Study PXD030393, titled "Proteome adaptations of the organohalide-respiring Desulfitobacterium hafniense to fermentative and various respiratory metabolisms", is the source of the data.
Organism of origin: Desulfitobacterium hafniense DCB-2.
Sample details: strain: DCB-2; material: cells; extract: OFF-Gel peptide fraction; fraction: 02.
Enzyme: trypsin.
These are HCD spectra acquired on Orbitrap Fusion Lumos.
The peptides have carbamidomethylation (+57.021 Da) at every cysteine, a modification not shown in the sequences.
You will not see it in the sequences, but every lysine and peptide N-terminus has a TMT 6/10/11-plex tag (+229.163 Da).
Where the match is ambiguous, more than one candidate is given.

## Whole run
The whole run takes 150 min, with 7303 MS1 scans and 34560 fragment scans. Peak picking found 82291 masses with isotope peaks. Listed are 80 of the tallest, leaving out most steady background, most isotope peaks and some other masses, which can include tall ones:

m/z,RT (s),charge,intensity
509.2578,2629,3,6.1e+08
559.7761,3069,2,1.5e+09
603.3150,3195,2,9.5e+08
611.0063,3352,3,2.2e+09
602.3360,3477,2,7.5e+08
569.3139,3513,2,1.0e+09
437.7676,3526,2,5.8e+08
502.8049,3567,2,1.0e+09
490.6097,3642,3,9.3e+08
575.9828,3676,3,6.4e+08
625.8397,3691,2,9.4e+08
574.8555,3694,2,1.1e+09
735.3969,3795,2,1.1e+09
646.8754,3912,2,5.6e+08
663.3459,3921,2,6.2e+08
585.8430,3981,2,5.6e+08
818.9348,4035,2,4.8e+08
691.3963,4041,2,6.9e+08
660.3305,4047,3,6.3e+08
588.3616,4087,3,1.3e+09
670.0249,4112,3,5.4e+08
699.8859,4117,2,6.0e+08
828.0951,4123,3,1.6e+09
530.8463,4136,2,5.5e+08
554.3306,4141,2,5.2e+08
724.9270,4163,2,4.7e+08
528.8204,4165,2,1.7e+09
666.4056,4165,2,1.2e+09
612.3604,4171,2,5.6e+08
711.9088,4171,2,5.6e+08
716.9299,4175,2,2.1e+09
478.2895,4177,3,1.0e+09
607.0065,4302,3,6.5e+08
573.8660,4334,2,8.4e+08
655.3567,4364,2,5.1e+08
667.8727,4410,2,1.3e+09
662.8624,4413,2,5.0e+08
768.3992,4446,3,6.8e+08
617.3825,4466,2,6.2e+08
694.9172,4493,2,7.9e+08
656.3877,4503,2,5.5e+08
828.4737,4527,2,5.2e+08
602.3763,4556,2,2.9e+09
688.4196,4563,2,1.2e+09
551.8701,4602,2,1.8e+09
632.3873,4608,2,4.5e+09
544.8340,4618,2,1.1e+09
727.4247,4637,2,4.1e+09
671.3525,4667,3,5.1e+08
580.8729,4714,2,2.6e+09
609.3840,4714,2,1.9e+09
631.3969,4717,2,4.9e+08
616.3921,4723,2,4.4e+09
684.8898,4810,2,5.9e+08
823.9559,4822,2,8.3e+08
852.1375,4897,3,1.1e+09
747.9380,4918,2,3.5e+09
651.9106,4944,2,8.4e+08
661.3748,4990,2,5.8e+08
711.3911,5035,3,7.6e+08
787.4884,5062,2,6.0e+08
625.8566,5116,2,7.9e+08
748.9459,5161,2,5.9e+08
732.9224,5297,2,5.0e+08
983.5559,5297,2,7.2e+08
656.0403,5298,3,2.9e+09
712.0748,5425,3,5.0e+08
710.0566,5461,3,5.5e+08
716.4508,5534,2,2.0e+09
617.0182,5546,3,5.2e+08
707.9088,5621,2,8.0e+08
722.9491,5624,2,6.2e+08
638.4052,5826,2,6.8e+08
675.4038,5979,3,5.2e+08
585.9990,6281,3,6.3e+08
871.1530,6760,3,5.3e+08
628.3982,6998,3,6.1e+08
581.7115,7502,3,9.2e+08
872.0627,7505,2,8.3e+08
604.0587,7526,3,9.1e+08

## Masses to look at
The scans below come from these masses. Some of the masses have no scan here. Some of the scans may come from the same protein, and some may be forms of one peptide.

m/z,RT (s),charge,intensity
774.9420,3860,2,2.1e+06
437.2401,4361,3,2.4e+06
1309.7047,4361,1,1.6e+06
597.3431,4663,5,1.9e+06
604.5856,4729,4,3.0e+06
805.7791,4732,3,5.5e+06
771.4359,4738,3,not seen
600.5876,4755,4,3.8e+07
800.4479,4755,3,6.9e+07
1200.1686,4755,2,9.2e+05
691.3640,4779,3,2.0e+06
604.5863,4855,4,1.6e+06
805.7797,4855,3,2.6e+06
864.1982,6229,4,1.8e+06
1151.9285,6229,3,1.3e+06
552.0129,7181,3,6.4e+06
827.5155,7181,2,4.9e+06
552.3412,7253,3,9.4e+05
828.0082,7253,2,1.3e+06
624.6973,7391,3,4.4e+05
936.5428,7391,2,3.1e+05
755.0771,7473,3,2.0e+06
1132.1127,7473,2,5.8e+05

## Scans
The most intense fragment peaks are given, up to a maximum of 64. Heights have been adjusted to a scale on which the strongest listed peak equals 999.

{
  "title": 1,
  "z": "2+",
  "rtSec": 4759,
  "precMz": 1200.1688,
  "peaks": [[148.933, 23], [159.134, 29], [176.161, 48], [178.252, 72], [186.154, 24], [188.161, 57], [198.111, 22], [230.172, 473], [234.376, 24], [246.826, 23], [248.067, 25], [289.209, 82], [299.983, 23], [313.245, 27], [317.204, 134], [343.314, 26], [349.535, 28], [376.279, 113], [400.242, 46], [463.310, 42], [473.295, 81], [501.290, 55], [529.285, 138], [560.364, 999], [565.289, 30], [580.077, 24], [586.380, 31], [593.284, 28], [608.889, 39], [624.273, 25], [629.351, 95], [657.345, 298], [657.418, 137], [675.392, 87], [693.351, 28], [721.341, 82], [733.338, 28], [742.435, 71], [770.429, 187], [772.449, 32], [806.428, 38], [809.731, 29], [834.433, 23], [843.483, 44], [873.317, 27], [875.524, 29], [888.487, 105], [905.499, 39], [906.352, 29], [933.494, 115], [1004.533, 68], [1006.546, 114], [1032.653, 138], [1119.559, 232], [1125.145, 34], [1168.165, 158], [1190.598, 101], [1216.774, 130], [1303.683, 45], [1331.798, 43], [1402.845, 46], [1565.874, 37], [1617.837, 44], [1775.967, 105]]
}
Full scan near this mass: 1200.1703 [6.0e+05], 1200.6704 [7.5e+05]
Fragment assignments: 376.279 -> y1, 463.310 -> y2, 560.364 -> y3, 675.392 -> y4, 1032.653 -> y5, 1216.774 -> y7, 608.889 -> y7++, 1331.798 -> y8, 1402.845 -> y9, 317.204 -> b1, 593.284 -> b3, 721.341 -> b4, 834.433 -> b5, 400.242 -> b2-CH4SO, 529.285 -> b3-CH4SO, 657.345 -> b4-CH4SO, 770.429 -> b5-CH4SO, 933.494 -> b6-CH4SO, 1004.533 -> b7-CH4SO, 1119.559 -> b8-CH4SO, 1190.598 -> b9-CH4SO, 1303.683 -> b10-CH4SO, 1775.967 -> b12-CH4SO, 289.209 -> a1, 565.289 -> a3, 693.351 -> a4, 806.428 -> a5, 1168.165 -> prec-CH4SO++, 586.380 -> IKD internal, 657.418 -> DAIK internal, 230.172 -> tag ion
Candidate: SM[Oxidation]EQIYADAIKDPSK, probability 99%
Source protein: CO-methylating acetyl-CoA synthase (Dhaf_2797, B8FXA2)

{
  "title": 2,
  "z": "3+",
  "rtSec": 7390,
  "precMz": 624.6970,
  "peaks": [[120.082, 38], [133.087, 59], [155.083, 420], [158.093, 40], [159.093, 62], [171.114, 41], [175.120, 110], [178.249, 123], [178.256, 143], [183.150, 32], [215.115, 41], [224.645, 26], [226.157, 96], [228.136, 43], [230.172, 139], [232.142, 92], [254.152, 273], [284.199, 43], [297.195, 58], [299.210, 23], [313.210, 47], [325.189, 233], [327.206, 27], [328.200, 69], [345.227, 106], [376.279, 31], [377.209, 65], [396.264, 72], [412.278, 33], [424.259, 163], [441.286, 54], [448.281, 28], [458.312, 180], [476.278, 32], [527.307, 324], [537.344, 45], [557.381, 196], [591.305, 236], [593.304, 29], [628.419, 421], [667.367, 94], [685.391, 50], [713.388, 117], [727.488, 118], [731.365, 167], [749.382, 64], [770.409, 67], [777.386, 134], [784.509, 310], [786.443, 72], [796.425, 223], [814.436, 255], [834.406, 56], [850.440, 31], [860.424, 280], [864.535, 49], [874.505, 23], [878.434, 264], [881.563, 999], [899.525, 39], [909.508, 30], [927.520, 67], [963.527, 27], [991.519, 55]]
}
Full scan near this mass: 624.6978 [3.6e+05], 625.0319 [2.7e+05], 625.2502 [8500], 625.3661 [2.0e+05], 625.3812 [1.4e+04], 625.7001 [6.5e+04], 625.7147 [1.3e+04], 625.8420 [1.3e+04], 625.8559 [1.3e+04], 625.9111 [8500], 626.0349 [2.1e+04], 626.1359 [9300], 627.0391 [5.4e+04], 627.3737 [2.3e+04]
Fragment assignments: 175.120 -> y1, 232.142 -> y2, 345.227 -> y3, 458.312 -> y4, 557.381 -> y5, 628.419 -> y6, 727.488 -> y7, 784.509 -> y8, 881.563 -> y9, 441.286 -> y9++, 377.209 -> b1, 476.278 -> b2, 591.305 -> b3, 777.386 -> b4, 878.434 -> b5, 991.519 -> b6, 158.093 -> y1-NH3, 215.115 -> y2-NH3, 328.200 -> y3-NH3, 864.535 -> y9-NH3, 412.278 -> b2-CH4SO, 527.307 -> b3-CH4SO, 713.388 -> b4-CH4SO, 814.436 -> b5-CH4SO, 860.424 -> b5-H2O, 927.520 -> b6-CH4SO, 448.281 -> a2, 850.440 -> a5, 963.527 -> a6, 155.083 -> PG internal, 171.114 -> VA internal, 228.136 -> GVA internal, 254.152 -> PGV internal, 284.199 -> AVI internal, 325.189 -> PGVA internal, 327.206 -> GVAV internal, 424.259 -> PGVAV internal, 537.344 -> PGVAVI internal, 159.093 -> Imm-W, 230.172 -> tag ion
Candidate: M[Oxidation]VDWTIPGVAVILGR, probability 99%
Source protein: CO-methylating acetyl-CoA synthase (Dhaf_2797, B8FXA2)

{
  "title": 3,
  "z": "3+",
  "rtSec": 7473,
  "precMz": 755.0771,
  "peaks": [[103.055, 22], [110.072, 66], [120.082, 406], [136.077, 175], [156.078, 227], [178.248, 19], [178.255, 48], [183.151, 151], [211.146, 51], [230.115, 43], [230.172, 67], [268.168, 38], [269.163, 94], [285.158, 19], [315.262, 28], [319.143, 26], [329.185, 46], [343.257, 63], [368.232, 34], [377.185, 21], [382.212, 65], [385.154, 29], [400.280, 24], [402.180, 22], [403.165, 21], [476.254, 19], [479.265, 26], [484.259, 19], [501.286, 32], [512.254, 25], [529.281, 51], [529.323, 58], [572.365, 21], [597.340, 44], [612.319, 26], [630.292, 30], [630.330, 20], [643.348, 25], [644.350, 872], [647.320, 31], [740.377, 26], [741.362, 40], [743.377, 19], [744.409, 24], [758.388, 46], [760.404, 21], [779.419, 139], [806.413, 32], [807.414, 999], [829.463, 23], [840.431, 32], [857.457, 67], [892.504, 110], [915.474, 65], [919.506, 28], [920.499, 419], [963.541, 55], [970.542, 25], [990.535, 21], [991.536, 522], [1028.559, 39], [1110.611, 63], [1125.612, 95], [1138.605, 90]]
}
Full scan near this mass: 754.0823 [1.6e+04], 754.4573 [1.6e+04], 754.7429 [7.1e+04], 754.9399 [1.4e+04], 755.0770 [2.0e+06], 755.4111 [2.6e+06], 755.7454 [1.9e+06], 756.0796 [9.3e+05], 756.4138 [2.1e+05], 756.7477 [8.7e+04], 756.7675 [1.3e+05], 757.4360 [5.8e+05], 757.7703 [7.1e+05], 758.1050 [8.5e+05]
Fragment assignments: 156.078 -> y1, 269.163 -> y2, 368.232 -> y3, 597.340 -> y5, 744.409 -> y6, 915.474 -> y8, 1028.559 -> y9, 1125.612 -> y10, 343.257 -> b1, 400.280 -> b2, 529.323 -> b3, 644.350 -> b4, 807.414 -> b5, 920.499 -> b6, 991.536 -> b7, 1138.605 -> b8, 479.265 -> y4-NH3, 315.262 -> a1, 779.419 -> a5, 892.504 -> a6, 963.541 -> a7, 1110.611 -> a8, 183.151 -> PL-CO internal, 211.146 -> PL internal, 230.115 -> TQ internal, 268.168 -> PLG internal, 285.158 -> LGN internal, 319.143 -> GNF internal, 329.185 -> TQV internal, 377.185 -> FTQ internal, 382.212 -> PLGN internal, 476.254 -> FTQV internal, 529.281 -> PLGNF internal, 630.330 -> PLGNFT internal, 110.072 -> Imm-H, 120.082 -> Imm-F, 136.077 -> Imm-Y, 230.172 -> tag ion
Candidate: IGEDYIAFPLGNFTQVIH, probability 99%
Source protein: CO-methylating acetyl-CoA synthase (Dhaf_2797, B8FXA2)

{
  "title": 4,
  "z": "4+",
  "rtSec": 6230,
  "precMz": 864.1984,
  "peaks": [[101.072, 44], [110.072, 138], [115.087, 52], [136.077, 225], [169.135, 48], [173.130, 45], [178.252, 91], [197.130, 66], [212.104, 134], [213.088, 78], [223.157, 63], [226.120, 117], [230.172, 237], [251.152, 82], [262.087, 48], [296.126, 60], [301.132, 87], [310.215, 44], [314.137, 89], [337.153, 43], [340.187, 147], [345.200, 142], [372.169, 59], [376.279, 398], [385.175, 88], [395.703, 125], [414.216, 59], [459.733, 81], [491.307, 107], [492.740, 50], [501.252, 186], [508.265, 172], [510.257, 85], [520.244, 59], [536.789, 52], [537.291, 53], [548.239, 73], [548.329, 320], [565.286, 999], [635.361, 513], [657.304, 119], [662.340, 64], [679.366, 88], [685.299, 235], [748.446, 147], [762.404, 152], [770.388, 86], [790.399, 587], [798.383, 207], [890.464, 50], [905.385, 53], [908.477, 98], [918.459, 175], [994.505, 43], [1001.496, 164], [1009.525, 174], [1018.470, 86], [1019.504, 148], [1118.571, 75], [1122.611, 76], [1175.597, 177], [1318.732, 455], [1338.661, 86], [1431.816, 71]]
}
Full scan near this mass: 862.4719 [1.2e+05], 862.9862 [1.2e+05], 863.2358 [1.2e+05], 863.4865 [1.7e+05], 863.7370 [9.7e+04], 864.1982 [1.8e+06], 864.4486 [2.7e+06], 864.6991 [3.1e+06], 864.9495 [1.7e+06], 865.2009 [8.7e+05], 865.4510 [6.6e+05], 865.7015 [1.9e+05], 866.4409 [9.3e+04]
Fragment assignments: 376.279 -> y1, 491.307 -> y2, 548.329 -> y3, 635.361 -> y4, 748.446 -> y5, 908.477 -> y6, 1009.525 -> y7, 1122.611 -> y8, 1318.732 -> y10, 1431.816 -> y11, 345.200 -> b1, 508.265 -> b2, 565.286 -> b3, 662.340 -> b4, 790.399 -> b5, 918.459 -> b6, 1019.504 -> b7, 1118.571 -> b8, 1175.597 -> b9, 1338.661 -> b10, 890.464 -> y6-H2O, 1001.496 -> b7-H2O, 537.291 -> a3, 762.404 -> a5, 169.135 -> PV-CO internal, 197.130 -> PV internal, 213.088 -> PD internal, 223.157 -> HL-CO internal, 226.120 -> PQ internal, 251.152 -> HL internal, 262.087 -> TC internal, 296.126 -> PDT-H2O internal, 301.132 -> YH internal, 310.215 -> LPV internal, 314.137 -> PDT internal, 372.169 -> AYH internal, 385.175 -> PDTA internal, 414.216 -> YHL internal, 548.239 -> PDTAY internal, 685.299 -> PDTAYH internal, 101.072 -> Imm-Q, 110.072 -> Imm-H, 136.077 -> Imm-Y, 230.172 -> tag ion
Candidate: DYGPQQTVGYPDTAYHLPVITCLSGDK, probability 99%
Source protein: CO-methylating acetyl-CoA synthase (Dhaf_2797, B8FXA2)

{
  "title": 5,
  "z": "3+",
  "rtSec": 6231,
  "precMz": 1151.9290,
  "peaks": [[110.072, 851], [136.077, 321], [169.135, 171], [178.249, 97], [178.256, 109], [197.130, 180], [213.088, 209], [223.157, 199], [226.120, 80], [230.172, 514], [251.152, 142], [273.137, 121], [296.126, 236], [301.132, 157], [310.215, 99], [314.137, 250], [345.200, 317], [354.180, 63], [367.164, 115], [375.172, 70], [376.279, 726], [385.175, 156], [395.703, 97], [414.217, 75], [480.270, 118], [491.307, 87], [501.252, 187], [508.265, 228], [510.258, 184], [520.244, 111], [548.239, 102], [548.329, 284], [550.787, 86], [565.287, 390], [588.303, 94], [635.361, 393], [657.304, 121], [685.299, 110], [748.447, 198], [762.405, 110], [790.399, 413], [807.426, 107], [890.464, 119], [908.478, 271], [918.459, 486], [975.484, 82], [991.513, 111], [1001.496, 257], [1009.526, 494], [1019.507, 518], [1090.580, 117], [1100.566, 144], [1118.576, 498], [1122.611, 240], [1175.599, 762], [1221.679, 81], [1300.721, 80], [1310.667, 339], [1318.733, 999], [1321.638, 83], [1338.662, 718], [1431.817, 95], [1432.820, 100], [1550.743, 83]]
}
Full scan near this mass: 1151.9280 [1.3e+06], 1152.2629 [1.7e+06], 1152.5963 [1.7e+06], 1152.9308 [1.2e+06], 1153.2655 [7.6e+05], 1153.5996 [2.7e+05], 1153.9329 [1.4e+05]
The same neutral mass as scan 4, in a different charge state and at about the same time. The peaks in common include scan 4's y3, y4, y5, y6, y7, y8, y10 and y11.
Fragment assignments: 376.279 -> y1, 491.307 -> y2, 548.329 -> y3, 635.361 -> y4, 748.447 -> y5, 908.478 -> y6, 1009.526 -> y7, 1122.611 -> y8, 1221.679 -> y9, 1318.733 -> y10, 1431.817 -> y11, 345.200 -> b1, 508.265 -> b2, 565.287 -> b3, 790.399 -> b5, 918.459 -> b6, 1019.507 -> b7, 1118.576 -> b8, 1175.599 -> b9, 1338.662 -> b10, 1550.743 -> b12, 890.464 -> y6-H2O, 991.513 -> y7-H2O, 1300.721 -> y10-H2O, 1001.496 -> b7-H2O, 1100.566 -> b8-H2O, 1321.638 -> b10-NH3, 480.270 -> a2, 762.405 -> a5, 1090.580 -> a8, 1310.667 -> a10, 169.135 -> PV-CO internal, 197.130 -> PV internal, 213.088 -> PD internal, 223.157 -> HL-CO internal, 226.120 -> PQ internal, 251.152 -> HL internal, 273.137 -> YH-CO internal, 296.126 -> PDT-H2O internal, 301.132 -> YH internal, 310.215 -> LPV internal, 314.137 -> PDT internal, 354.180 -> PQQ internal, 375.172 -> ITC internal, 385.175 -> PDTA internal, 414.217 -> YHL internal, 548.239 -> PDTAY internal, 685.299 -> PDTAYH internal, 110.072 -> Imm-H, 136.077 -> Imm-Y, 230.172 -> tag ion, 1432.820 -> y11 M+1
Candidate: DYGPQQTVGYPDTAYHLPVITCLSGDK, probability 99%
Source protein: CO-methylating acetyl-CoA synthase (Dhaf_2797, B8FXA2)

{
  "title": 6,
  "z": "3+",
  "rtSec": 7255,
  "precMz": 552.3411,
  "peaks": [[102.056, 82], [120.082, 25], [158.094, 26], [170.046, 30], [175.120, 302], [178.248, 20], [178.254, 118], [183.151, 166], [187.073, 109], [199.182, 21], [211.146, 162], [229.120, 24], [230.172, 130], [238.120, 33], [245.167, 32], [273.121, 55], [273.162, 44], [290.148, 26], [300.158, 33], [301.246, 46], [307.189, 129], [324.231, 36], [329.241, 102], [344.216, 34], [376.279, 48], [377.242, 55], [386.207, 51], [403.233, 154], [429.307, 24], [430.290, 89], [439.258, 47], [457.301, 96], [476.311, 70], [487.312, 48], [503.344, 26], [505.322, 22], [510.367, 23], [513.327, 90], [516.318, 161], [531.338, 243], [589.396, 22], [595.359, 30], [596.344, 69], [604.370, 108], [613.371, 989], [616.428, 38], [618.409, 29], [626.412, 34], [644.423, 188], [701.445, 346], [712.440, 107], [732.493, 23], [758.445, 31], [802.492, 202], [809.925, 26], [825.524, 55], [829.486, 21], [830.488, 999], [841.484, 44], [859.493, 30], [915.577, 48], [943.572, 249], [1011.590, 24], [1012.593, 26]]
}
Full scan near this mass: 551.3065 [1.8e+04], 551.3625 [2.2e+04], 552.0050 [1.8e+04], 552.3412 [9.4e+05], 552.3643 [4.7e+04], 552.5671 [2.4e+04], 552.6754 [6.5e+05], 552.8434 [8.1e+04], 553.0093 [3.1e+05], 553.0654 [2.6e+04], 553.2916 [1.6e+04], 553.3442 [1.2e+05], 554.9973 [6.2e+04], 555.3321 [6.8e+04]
Fragment assignments: 175.120 -> y1, 290.148 -> y2, 403.233 -> y3, 516.318 -> y4, 613.371 -> y5, 307.189 -> y5++, 712.440 -> y6, 825.524 -> y7, 1011.590 -> y9, 329.241 -> b1, 430.290 -> b2, 531.338 -> b3, 644.423 -> b4, 701.445 -> b5, 830.488 -> b6, 943.572 -> b7, 158.094 -> y1-NH3, 273.121 -> y2-NH3, 386.207 -> y3-NH3, 596.344 -> y5-NH3, 513.327 -> b3-H2O, 626.412 -> b4-H2O, 301.246 -> a1, 503.344 -> a3, 616.428 -> a4, 802.492 -> a6, 915.577 -> a7, 183.151 -> PL-CO internal, 187.073 -> GE internal, 211.146 -> PL internal, 229.120 -> LN[Deamidated] internal, 300.158 -> LGE internal, 324.231 -> PLL internal, 439.258 -> ELVP internal, 102.056 -> Imm-E, 230.172 -> tag ion, 1012.593 -> y9 M+1
Candidate: VTTLGELVPLLN[Deamidated]R, probability 99%
Source protein: CO-methylating acetyl-CoA synthase (Dhaf_2797, B8FXA2)

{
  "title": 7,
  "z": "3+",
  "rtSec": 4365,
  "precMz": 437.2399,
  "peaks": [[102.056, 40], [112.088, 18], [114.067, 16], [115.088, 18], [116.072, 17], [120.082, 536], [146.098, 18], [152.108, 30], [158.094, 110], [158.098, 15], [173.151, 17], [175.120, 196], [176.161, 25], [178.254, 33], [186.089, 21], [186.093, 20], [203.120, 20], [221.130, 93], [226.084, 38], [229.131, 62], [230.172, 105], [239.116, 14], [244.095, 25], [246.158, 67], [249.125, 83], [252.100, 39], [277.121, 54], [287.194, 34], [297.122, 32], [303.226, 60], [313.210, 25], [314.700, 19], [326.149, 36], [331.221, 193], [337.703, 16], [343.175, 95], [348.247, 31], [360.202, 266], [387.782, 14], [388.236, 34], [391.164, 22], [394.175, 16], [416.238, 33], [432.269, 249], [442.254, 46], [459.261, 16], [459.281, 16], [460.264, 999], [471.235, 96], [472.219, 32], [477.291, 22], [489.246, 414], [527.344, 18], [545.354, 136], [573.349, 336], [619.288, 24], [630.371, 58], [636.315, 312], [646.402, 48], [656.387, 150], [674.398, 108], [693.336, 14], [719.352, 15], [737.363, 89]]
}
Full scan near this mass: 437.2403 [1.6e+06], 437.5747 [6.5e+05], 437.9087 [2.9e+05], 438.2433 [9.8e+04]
Fragment assignments: 175.120 -> y1, 246.158 -> y2, 360.202 -> y3, 489.246 -> y4, 636.315 -> y5, 737.363 -> y6, 331.221 -> b1, 460.264 -> b2, 573.349 -> b3, 674.398 -> b4, 158.094 -> y1-NH3, 229.131 -> y2-NH3, 343.175 -> y3-NH3, 471.235 -> y4-H2O, 472.219 -> y4-NH3, 619.288 -> y5-NH3, 719.352 -> y6-H2O, 442.254 -> b2-H2O, 656.387 -> b4-H2O, 303.226 -> a1, 432.269 -> a2, 545.354 -> a3, 646.402 -> a4, 186.089 -> NA internal, 221.130 -> TF-CO internal, 226.084 -> EN-H2O internal, 244.095 -> EN internal, 249.125 -> TF internal, 277.121 -> FE internal, 391.164 -> FEN internal, 102.056 -> Imm-E, 112.088 -> Imm-R-NH3, 120.082 -> Imm-F, 230.172 -> tag ion
Candidate: TELTFENAR, probability 99%
Source protein: CO-methylating acetyl-CoA synthase (Dhaf_2797, B8FXA2)

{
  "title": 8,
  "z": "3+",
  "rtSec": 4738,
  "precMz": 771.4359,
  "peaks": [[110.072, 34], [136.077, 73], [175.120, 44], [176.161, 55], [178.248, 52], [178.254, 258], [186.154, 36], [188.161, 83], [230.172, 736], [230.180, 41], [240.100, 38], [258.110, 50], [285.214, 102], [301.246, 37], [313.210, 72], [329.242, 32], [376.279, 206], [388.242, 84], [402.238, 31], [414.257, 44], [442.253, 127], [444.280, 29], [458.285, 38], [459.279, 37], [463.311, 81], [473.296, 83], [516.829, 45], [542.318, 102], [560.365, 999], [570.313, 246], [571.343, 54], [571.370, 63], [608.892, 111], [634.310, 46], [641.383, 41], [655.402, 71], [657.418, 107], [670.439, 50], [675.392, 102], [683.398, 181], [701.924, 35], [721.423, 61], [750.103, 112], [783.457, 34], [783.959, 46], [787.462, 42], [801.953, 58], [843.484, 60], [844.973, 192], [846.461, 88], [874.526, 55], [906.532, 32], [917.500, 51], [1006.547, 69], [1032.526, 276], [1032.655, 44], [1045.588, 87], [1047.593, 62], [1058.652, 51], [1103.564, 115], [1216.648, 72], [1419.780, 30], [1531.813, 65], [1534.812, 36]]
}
Against scan 1, the neutral mass is about 87.04 Da lighter. The peaks in common include that scan's y1, y2, y3, y4, y5 and y7++. Shifted by that mass: that scan's b4 to 634.310 (b3 here).
Fragment assignments: 376.279 -> y1, 463.311 -> y2, 560.365 -> y3, 675.392 -> y4, 1032.655 -> y5, 516.829 -> y5++, 608.892 -> y7++, 701.924 -> y9++, 783.457 -> y10++, 634.310 -> b3, 442.253 -> b2-CH4SO, 570.313 -> b3-CH4SO, 683.398 -> b4-CH4SO, 846.461 -> b5-CH4SO, 917.500 -> b6-CH4SO, 1032.526 -> b7-CH4SO, 1103.564 -> b8-CH4SO, 1216.648 -> b9-CH4SO, 750.103 -> prec-CH4SO+++, 258.110 -> ADA internal, 657.418 -> DAIK internal, 136.077 -> Imm-Y, 230.172 -> tag ion, 783.959 -> y10++ M+1
Candidate: M[Oxidation]EQIYADAIKDPSK, probability 99%
Source protein: CO-methylating acetyl-CoA synthase (Dhaf_2797, B8FXA2)

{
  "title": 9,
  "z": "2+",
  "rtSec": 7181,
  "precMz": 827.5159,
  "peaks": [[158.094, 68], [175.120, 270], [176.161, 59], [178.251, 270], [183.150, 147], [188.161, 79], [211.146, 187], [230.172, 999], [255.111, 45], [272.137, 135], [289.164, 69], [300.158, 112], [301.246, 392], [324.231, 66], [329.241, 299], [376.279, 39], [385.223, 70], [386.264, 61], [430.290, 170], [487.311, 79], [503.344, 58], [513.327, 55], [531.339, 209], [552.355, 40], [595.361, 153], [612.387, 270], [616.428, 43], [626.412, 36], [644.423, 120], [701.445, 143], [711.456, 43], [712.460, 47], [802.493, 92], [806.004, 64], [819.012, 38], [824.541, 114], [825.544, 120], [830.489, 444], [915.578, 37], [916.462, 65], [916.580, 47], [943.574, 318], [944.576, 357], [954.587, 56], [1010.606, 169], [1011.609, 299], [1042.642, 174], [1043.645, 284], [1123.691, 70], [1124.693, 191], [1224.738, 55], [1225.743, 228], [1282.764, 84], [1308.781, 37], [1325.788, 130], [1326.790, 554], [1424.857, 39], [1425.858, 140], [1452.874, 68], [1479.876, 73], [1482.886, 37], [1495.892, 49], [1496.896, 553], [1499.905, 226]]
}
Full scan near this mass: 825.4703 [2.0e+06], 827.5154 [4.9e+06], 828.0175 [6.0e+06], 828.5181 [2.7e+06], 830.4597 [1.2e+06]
Compared with scan 6, this peptide measures about 0.98 Da lighter. Recurring here: that scan's b1, b2, b3, b4, b5, b6, b7 and y1. Shifted by that mass: scan 6's y2 to 289.164, y5 to 612.387, y6 to 711.456, y7 to 824.541, y9 to 1010.606.
Fragment assignments: 175.120 -> y1, 289.164 -> y2, 612.387 -> y5, 711.456 -> y6, 824.541 -> y7, 1010.606 -> y9, 1123.691 -> y10, 1224.738 -> y11, 1325.788 -> y12, 329.241 -> b1, 430.290 -> b2, 531.339 -> b3, 644.423 -> b4, 701.445 -> b5, 830.489 -> b6, 943.574 -> b7, 1042.642 -> b8, 158.094 -> y1-NH3, 272.137 -> y2-NH3, 385.223 -> y3-NH3, 595.361 -> y5-NH3, 513.327 -> b3-H2O, 626.412 -> b4-H2O, 301.246 -> a1, 503.344 -> a3, 616.428 -> a4, 802.493 -> a6, 915.578 -> a7, 183.150 -> PL-CO internal, 211.146 -> PL internal, 300.158 -> LGE internal, 324.231 -> PLL internal, 230.172 -> tag ion, 825.544 -> y7 M+1, 944.576 -> b7 M+1
Candidate: VTTLGELVPLLNR, probability 99%
Source protein: CO-methylating acetyl-CoA synthase (Dhaf_2797, B8FXA2)

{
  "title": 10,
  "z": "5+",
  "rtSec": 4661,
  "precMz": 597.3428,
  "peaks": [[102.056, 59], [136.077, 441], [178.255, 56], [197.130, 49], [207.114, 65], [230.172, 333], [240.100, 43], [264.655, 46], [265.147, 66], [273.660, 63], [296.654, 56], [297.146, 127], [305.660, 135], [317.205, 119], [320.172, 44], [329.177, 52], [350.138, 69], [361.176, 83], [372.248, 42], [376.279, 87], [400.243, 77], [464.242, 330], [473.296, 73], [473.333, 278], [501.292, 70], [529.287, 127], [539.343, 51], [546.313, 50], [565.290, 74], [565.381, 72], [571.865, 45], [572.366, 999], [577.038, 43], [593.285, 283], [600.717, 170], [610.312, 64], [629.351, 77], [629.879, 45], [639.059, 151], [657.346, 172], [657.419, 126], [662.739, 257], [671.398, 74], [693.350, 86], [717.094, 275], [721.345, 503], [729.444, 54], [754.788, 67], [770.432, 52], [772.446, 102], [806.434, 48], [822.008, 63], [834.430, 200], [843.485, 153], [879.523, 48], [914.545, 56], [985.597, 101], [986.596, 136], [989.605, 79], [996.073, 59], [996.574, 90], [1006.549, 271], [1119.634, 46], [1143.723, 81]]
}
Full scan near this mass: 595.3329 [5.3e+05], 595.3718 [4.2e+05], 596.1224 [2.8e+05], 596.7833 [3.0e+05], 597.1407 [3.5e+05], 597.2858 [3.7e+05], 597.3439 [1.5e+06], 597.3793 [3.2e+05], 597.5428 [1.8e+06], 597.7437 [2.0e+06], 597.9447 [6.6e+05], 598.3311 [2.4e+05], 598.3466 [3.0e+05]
Compared with scan 1, the neutral mass is about 583.35 Da heavier. Shared peaks include that scan's b1, b3, b4, b5 and y1. Moved by the same mass: scan 1's y3 to 1143.723 (y6 here).
Fragment assignments: 376.279 -> y1, 473.333 -> y2, 1143.723 -> y6, 572.366 -> y6++, 629.879 -> y7++, 539.343 -> y8+++, 577.038 -> y9+++, 600.717 -> y10+++, 639.059 -> y11+++, 662.739 -> y12+++, 717.094 -> y13+++, 754.788 -> y14+++, 317.205 -> b1, 464.242 -> b2, 593.285 -> b3, 721.345 -> b4, 834.430 -> b5, 400.243 -> b2-CH4SO, 529.287 -> b3-CH4SO, 657.346 -> b4-CH4SO, 770.432 -> b5-CH4SO, 565.290 -> a3, 693.350 -> a4, 806.434 -> a5, 350.138 -> YAD internal, 473.296 -> KD internal, 657.419 -> DAIK internal, 671.398 -> PSKE internal, 102.056 -> Imm-E, 136.077 -> Imm-Y, 230.172 -> tag ion
Candidate: SM[Oxidation]EQIYADAIKDPSKEPK, probability 99%
Source protein: CO-methylating acetyl-CoA synthase (Dhaf_2797, B8FXA2)

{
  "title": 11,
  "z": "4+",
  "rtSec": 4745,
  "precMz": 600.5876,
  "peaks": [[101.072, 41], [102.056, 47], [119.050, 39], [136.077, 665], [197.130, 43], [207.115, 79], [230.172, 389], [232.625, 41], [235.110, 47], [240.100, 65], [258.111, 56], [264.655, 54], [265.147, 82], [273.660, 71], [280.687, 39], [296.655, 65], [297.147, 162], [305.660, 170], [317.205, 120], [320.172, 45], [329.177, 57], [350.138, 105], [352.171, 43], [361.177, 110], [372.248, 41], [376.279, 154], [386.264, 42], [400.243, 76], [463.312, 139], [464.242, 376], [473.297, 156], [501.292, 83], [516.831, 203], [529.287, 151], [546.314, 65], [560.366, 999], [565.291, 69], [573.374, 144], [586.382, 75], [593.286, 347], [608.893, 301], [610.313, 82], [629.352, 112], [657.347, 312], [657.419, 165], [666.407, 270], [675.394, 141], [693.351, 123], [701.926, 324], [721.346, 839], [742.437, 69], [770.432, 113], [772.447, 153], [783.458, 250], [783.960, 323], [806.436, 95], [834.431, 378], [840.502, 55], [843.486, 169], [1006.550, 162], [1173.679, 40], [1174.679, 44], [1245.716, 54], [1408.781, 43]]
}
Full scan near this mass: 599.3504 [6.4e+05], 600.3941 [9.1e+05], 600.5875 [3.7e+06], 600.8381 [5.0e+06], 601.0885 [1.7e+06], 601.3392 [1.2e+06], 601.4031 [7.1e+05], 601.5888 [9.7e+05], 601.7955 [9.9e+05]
The same neutral mass as scan 1, in a different charge state and at about the same time. Recurring here: that scan's b3, b4, b5, y1, y2, y3, y4 and y7++.
Fragment assignments: 376.279 -> y1, 463.312 -> y2, 560.366 -> y3, 280.687 -> y3++, 675.394 -> y4, 516.831 -> y5++, 573.374 -> y6++, 608.893 -> y7++, 666.407 -> y8++, 701.926 -> y9++, 783.458 -> y10++, 317.205 -> b1, 464.242 -> b2, 593.286 -> b3, 721.346 -> b4, 834.431 -> b5, 400.243 -> b2-CH4SO, 529.287 -> b3-CH4SO, 657.347 -> b4-CH4SO, 770.432 -> b5-CH4SO, 565.291 -> a3, 693.351 -> a4, 806.436 -> a5, 207.115 -> YA-CO internal, 235.110 -> YA internal, 240.100 -> EQ-H2O internal, 258.111 -> EQ internal, 350.138 -> YAD internal, 473.297 -> KD internal, 586.382 -> IKD internal, 657.419 -> DAIK internal, 101.072 -> Imm-Q, 102.056 -> Imm-E, 136.077 -> Imm-Y, 230.172 -> tag ion, 783.960 -> y10++ M+1
Candidate: SM[Oxidation]EQIYADAIKDPSK, probability 99%
Source protein: CO-methylating acetyl-CoA synthase (Dhaf_2797, B8FXA2)

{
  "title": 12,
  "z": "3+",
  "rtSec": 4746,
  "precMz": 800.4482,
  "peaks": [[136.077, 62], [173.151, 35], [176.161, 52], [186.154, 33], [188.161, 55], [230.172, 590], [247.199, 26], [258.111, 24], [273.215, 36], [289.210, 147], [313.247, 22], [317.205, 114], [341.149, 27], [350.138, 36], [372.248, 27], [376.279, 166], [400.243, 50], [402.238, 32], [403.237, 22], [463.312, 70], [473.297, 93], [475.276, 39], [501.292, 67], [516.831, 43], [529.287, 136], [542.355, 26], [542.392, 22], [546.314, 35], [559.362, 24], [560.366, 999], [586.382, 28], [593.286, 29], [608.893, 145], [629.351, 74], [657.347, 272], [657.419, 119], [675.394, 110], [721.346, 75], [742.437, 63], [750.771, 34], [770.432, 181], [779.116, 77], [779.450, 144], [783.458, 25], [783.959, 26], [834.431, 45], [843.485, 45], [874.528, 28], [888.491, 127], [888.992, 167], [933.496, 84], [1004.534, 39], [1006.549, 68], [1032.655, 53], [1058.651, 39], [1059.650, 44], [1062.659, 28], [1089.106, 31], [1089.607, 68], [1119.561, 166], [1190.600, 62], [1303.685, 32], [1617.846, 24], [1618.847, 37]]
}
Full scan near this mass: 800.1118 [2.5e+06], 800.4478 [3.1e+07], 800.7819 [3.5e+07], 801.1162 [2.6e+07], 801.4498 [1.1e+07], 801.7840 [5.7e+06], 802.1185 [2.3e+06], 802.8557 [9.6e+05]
The same neutral mass as scan 1, in a different charge state and at about the same time. Shared peaks include that scan's b4, b5, y1, y2, y3, y4, y5 and y7++.
Fragment assignments: 376.279 -> y1, 463.312 -> y2, 560.366 -> y3, 675.394 -> y4, 1032.655 -> y5, 516.831 -> y5++, 608.893 -> y7++, 783.458 -> y10++, 317.205 -> b1, 593.286 -> b3, 721.346 -> b4, 834.431 -> b5, 542.355 -> y3-H2O, 400.243 -> b2-CH4SO, 529.287 -> b3-CH4SO, 657.347 -> b4-CH4SO, 770.432 -> b5-CH4SO, 933.496 -> b6-CH4SO, 1004.534 -> b7-CH4SO, 1119.561 -> b8-CH4SO, 1190.600 -> b9-CH4SO, 1303.685 -> b10-CH4SO, 289.210 -> a1, 779.116 -> prec-CH4SO+++, 258.111 -> ADA internal, 350.138 -> YAD internal, 542.392 -> AIK internal, 586.382 -> IKD internal, 657.419 -> DAIK internal, 136.077 -> Imm-Y, 230.172 -> tag ion, 779.450 -> prec-CH4SO+++ M+1, 783.959 -> y10++ M+1
Candidate: SM[Oxidation]EQIYADAIKDPSK, probability 99%
Source protein: CO-methylating acetyl-CoA synthase (Dhaf_2797, B8FXA2)

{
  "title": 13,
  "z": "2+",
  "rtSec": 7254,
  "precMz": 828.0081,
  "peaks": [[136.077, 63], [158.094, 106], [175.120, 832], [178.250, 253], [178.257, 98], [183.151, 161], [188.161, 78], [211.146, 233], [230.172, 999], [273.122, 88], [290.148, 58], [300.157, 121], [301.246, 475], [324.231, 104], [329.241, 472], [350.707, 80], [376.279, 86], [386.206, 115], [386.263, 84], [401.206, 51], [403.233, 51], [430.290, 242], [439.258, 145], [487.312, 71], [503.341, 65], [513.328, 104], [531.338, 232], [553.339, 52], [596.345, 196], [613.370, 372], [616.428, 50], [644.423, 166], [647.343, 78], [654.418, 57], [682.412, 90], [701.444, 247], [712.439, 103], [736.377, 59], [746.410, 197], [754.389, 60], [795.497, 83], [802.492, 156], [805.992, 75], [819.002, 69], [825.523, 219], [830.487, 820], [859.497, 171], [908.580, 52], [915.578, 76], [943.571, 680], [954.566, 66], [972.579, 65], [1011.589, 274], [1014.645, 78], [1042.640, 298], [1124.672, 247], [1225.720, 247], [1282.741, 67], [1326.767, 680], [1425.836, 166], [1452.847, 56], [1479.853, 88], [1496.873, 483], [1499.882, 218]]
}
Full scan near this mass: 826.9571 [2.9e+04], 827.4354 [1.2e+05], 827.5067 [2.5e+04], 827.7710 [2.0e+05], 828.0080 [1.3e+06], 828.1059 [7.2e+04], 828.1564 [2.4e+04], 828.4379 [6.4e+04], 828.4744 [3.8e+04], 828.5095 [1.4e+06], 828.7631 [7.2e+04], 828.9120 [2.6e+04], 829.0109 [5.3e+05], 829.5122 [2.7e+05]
The same neutral mass as scan 6, at another charge and at about the same time. Shared peaks include that scan's b7, y1, y2, y3, y5, y6, y7 and y9.
Fragment assignments: 175.120 -> y1, 290.148 -> y2, 403.233 -> y3, 613.370 -> y5, 712.439 -> y6, 825.523 -> y7, 954.566 -> y8, 1011.589 -> y9, 1124.672 -> y10, 1225.720 -> y11, 1326.767 -> y12, 329.241 -> b1, 430.290 -> b2, 531.338 -> b3, 644.423 -> b4, 701.444 -> b5, 830.487 -> b6, 943.571 -> b7, 1042.640 -> b8, 158.094 -> y1-NH3, 273.122 -> y2-NH3, 386.206 -> y3-NH3, 596.345 -> y5-NH3, 513.328 -> b3-H2O, 301.246 -> a1, 503.341 -> a3, 616.428 -> a4, 802.492 -> a6, 915.578 -> a7, 1014.645 -> a8, 819.002 -> prec-H2O++, 183.151 -> PL-CO internal, 211.146 -> PL internal, 300.157 -> LGE internal, 324.231 -> PLL internal, 401.206 -> TLGE internal, 439.258 -> ELVP internal, 230.172 -> tag ion
Candidate: VTTLGELVPLLN[Deamidated]R, probability 99%
Source protein: CO-methylating acetyl-CoA synthase (Dhaf_2797, B8FXA2)

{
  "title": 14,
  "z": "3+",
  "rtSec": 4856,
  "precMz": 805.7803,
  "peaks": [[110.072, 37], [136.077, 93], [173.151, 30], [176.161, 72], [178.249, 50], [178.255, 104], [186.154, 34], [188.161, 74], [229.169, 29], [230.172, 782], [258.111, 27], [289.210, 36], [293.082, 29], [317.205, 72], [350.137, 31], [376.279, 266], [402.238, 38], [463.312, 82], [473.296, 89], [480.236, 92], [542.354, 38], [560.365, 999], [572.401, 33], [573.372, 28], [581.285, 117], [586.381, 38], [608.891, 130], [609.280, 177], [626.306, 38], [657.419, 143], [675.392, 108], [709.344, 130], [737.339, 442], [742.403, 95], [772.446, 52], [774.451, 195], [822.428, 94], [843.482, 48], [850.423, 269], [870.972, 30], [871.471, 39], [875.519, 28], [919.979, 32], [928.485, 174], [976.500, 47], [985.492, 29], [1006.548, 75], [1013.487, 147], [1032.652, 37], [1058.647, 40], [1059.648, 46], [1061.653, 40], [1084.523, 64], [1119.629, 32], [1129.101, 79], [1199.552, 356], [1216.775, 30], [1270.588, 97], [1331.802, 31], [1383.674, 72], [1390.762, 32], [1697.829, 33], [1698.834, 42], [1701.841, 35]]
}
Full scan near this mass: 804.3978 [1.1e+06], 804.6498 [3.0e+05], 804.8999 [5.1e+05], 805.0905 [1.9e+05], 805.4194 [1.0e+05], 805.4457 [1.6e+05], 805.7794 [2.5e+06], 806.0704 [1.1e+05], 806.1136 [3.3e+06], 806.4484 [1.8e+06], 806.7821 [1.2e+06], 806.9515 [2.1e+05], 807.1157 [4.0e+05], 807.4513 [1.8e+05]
Against scan 1, this peptide measures about 16.00 Da heavier. Shared peaks include that scan's y1, y2, y3, y4, y5, y7, y7++ and y8. Moved by the same mass: that scan's b3 to 609.280, b4 to 737.339, b5 to 850.423.
Fragment assignments: 376.279 -> y1, 463.312 -> y2, 560.365 -> y3, 675.392 -> y4, 1032.652 -> y5, 573.372 -> y6++, 1216.775 -> y7, 608.891 -> y7++, 1331.802 -> y8, 317.205 -> b1, 480.236 -> b2, 609.280 -> b3, 737.339 -> b4, 850.423 -> b5, 1013.487 -> b6, 1084.523 -> b7, 1199.552 -> b8, 1270.588 -> b9, 1383.674 -> b10, 870.972 -> b11++, 928.485 -> b12++, 542.354 -> y3-H2O, 774.451 -> y10-H2O++, 919.979 -> b12-NH3++, 289.210 -> a1, 581.285 -> a3, 709.344 -> a4, 822.428 -> a5, 985.492 -> a6, 258.111 -> EQ internal, 293.082 -> M[Dioxidation]E internal, 350.137 -> YAD internal, 473.296 -> KD internal, 586.381 -> IKD internal, 657.419 -> DAIK internal, 136.077 -> Imm-Y, 230.172 -> tag ion, 871.471 -> b11++ M+1
Candidate: SM[Dioxidation]EQIYADAIKDPSK, probability 90%
Source protein: CO-methylating acetyl-CoA synthase (Dhaf_2797, B8FXA2)

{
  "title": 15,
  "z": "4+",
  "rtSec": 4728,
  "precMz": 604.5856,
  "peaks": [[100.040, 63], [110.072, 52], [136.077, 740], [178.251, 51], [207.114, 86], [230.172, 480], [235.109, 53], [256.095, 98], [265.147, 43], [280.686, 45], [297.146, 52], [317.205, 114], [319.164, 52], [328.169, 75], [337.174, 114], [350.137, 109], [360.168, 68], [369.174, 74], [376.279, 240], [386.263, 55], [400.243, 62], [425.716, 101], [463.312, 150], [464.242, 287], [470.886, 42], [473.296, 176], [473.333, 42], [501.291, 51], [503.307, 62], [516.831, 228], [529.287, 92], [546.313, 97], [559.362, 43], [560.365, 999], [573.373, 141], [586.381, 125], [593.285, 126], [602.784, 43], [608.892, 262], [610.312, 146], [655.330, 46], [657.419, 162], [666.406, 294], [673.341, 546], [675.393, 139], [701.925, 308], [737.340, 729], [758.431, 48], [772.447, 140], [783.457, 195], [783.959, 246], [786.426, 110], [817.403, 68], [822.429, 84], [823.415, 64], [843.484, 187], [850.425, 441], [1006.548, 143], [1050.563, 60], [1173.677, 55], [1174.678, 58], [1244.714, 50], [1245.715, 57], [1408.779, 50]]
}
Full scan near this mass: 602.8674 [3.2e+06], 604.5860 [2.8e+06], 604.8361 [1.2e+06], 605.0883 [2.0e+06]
Same neutral mass as scan 14, at another charge, but 2 min earlier. Recurring here: that scan's b4, b5, y1, y2, y3, y4, y6++ and y7++.
Fragment assignments: 376.279 -> y1, 463.312 -> y2, 560.365 -> y3, 280.686 -> y3++, 675.393 -> y4, 516.831 -> y5++, 573.373 -> y6++, 608.892 -> y7++, 666.406 -> y8++, 701.925 -> y9++, 783.457 -> y10++, 317.205 -> b1, 737.340 -> b4, 850.425 -> b5, 822.429 -> a5, 207.114 -> YA-CO internal, 235.109 -> YA internal, 350.137 -> YAD internal, 473.296 -> KD internal, 586.381 -> IKD internal, 657.419 -> DAIK internal, 136.077 -> Imm-Y, 230.172 -> tag ion, 783.959 -> y10++ M+1
Candidate: SM[Dioxidation]EQIYADAIKDPSK, probability 90%
Source protein: CO-methylating acetyl-CoA synthase (Dhaf_2797, B8FXA2)

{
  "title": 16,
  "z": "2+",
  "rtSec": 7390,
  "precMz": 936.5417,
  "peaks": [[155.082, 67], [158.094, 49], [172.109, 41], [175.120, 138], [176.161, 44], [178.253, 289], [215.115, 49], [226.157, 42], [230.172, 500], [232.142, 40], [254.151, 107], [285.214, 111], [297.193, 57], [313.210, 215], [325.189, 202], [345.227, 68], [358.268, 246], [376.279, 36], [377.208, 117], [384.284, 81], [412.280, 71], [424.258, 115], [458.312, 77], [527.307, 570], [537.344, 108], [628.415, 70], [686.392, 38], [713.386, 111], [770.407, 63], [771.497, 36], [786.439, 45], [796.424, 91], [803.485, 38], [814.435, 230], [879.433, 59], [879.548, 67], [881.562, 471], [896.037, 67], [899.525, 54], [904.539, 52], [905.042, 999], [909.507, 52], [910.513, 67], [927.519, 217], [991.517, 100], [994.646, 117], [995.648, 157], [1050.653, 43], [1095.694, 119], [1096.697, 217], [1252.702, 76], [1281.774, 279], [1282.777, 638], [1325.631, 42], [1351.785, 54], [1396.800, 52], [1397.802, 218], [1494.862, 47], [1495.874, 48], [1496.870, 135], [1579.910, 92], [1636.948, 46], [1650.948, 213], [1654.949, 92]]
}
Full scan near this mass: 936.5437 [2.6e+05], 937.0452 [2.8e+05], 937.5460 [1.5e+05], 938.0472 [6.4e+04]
The same neutral mass as scan 2, in a different charge state and at about the same time. The peaks in common include scan 2's b1, b6, y1, y2, y3, y4, y6 and y9.
Fragment assignments: 175.120 -> y1, 232.142 -> y2, 345.227 -> y3, 458.312 -> y4, 628.415 -> y6, 881.562 -> y9, 994.646 -> y10, 1095.694 -> y11, 1281.774 -> y12, 1396.800 -> y13, 1495.874 -> y14, 377.208 -> b1, 991.517 -> b6, 158.094 -> y1-NH3, 215.115 -> y2-NH3, 412.280 -> b2-CH4SO, 527.307 -> b3-CH4SO, 713.386 -> b4-CH4SO, 814.435 -> b5-CH4SO, 927.519 -> b6-CH4SO, 904.539 -> prec-CH4SO++, 254.151 -> PGV internal, 325.189 -> PGVA internal, 424.258 -> PGVAV internal, 537.344 -> PGVAVI internal, 230.172 -> tag ion
Candidate: M[Oxidation]VDWTIPGVAVILGR, probability 99%
Source protein: CO-methylating acetyl-CoA synthase (Dhaf_2797, B8FXA2)

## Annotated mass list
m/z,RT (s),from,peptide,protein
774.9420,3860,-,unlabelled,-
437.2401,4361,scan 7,TELTFENAR,CO-methylating acetyl-CoA synthase (B8FXA2)
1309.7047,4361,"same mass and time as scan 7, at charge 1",TELTFENAR,CO-methylating acetyl-CoA synthase (B8FXA2)
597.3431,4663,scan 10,SM[Oxidation]EQIYADAIKDPSKEPK,CO-methylating acetyl-CoA synthase (B8FXA2)
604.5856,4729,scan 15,SM[Dioxidation]EQIYADAIKDPSK,CO-methylating acetyl-CoA synthase (B8FXA2)
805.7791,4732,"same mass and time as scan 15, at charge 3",SM[Dioxidation]EQIYADAIKDPSK,CO-methylating acetyl-CoA synthase (B8FXA2)
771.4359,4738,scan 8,M[Oxidation]EQIYADAIKDPSK,CO-methylating acetyl-CoA synthase (B8FXA2)
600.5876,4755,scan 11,SM[Oxidation]EQIYADAIKDPSK,CO-methylating acetyl-CoA synthase (B8FXA2)
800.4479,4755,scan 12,SM[Oxidation]EQIYADAIKDPSK,CO-methylating acetyl-CoA synthase (B8FXA2)
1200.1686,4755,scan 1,SM[Oxidation]EQIYADAIKDPSK,CO-methylating acetyl-CoA synthase (B8FXA2)
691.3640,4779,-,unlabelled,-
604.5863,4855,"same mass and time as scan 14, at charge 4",SM[Dioxidation]EQIYADAIKDPSK,CO-methylating acetyl-CoA synthase (B8FXA2)
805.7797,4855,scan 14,SM[Dioxidation]EQIYADAIKDPSK,CO-methylating acetyl-CoA synthase (B8FXA2)
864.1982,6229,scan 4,DYGPQQTVGYPDTAYHLPVITCLSGDK,CO-methylating acetyl-CoA synthase (B8FXA2)
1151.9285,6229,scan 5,DYGPQQTVGYPDTAYHLPVITCLSGDK,CO-methylating acetyl-CoA synthase (B8FXA2)
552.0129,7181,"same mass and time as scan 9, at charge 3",VTTLGELVPLLNR,CO-methylating acetyl-CoA synthase (B8FXA2)
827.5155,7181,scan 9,VTTLGELVPLLNR,CO-methylating acetyl-CoA synthase (B8FXA2)
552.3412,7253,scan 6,VTTLGELVPLLN[Deamidated]R,CO-methylating acetyl-CoA synthase (B8FXA2)
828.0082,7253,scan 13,VTTLGELVPLLN[Deamidated]R,CO-methylating acetyl-CoA synthase (B8FXA2)
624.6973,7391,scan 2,M[Oxidation]VDWTIPGVAVILGR,CO-methylating acetyl-CoA synthase (B8FXA2)
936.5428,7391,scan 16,M[Oxidation]VDWTIPGVAVILGR,CO-methylating acetyl-CoA synthase (B8FXA2)
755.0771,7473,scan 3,IGEDYIAFPLGNFTQVIH,CO-methylating acetyl-CoA synthase (B8FXA2)
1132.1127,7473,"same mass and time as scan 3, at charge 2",IGEDYIAFPLGNFTQVIH,CO-methylating acetyl-CoA synthase (B8FXA2)

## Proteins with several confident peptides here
- Scans 1, 2, 3, 4, 5, 6, 7, 8, 9, 10, 11, 12, 13, 14, 15 and 16: 8 peptides of CO-methylating acetyl-CoA synthase (Dhaf_2797, B8FXA2). These scans cover residues 2-19, 46-85, 92-100, 145-159 and 197-214 of its 726 residues.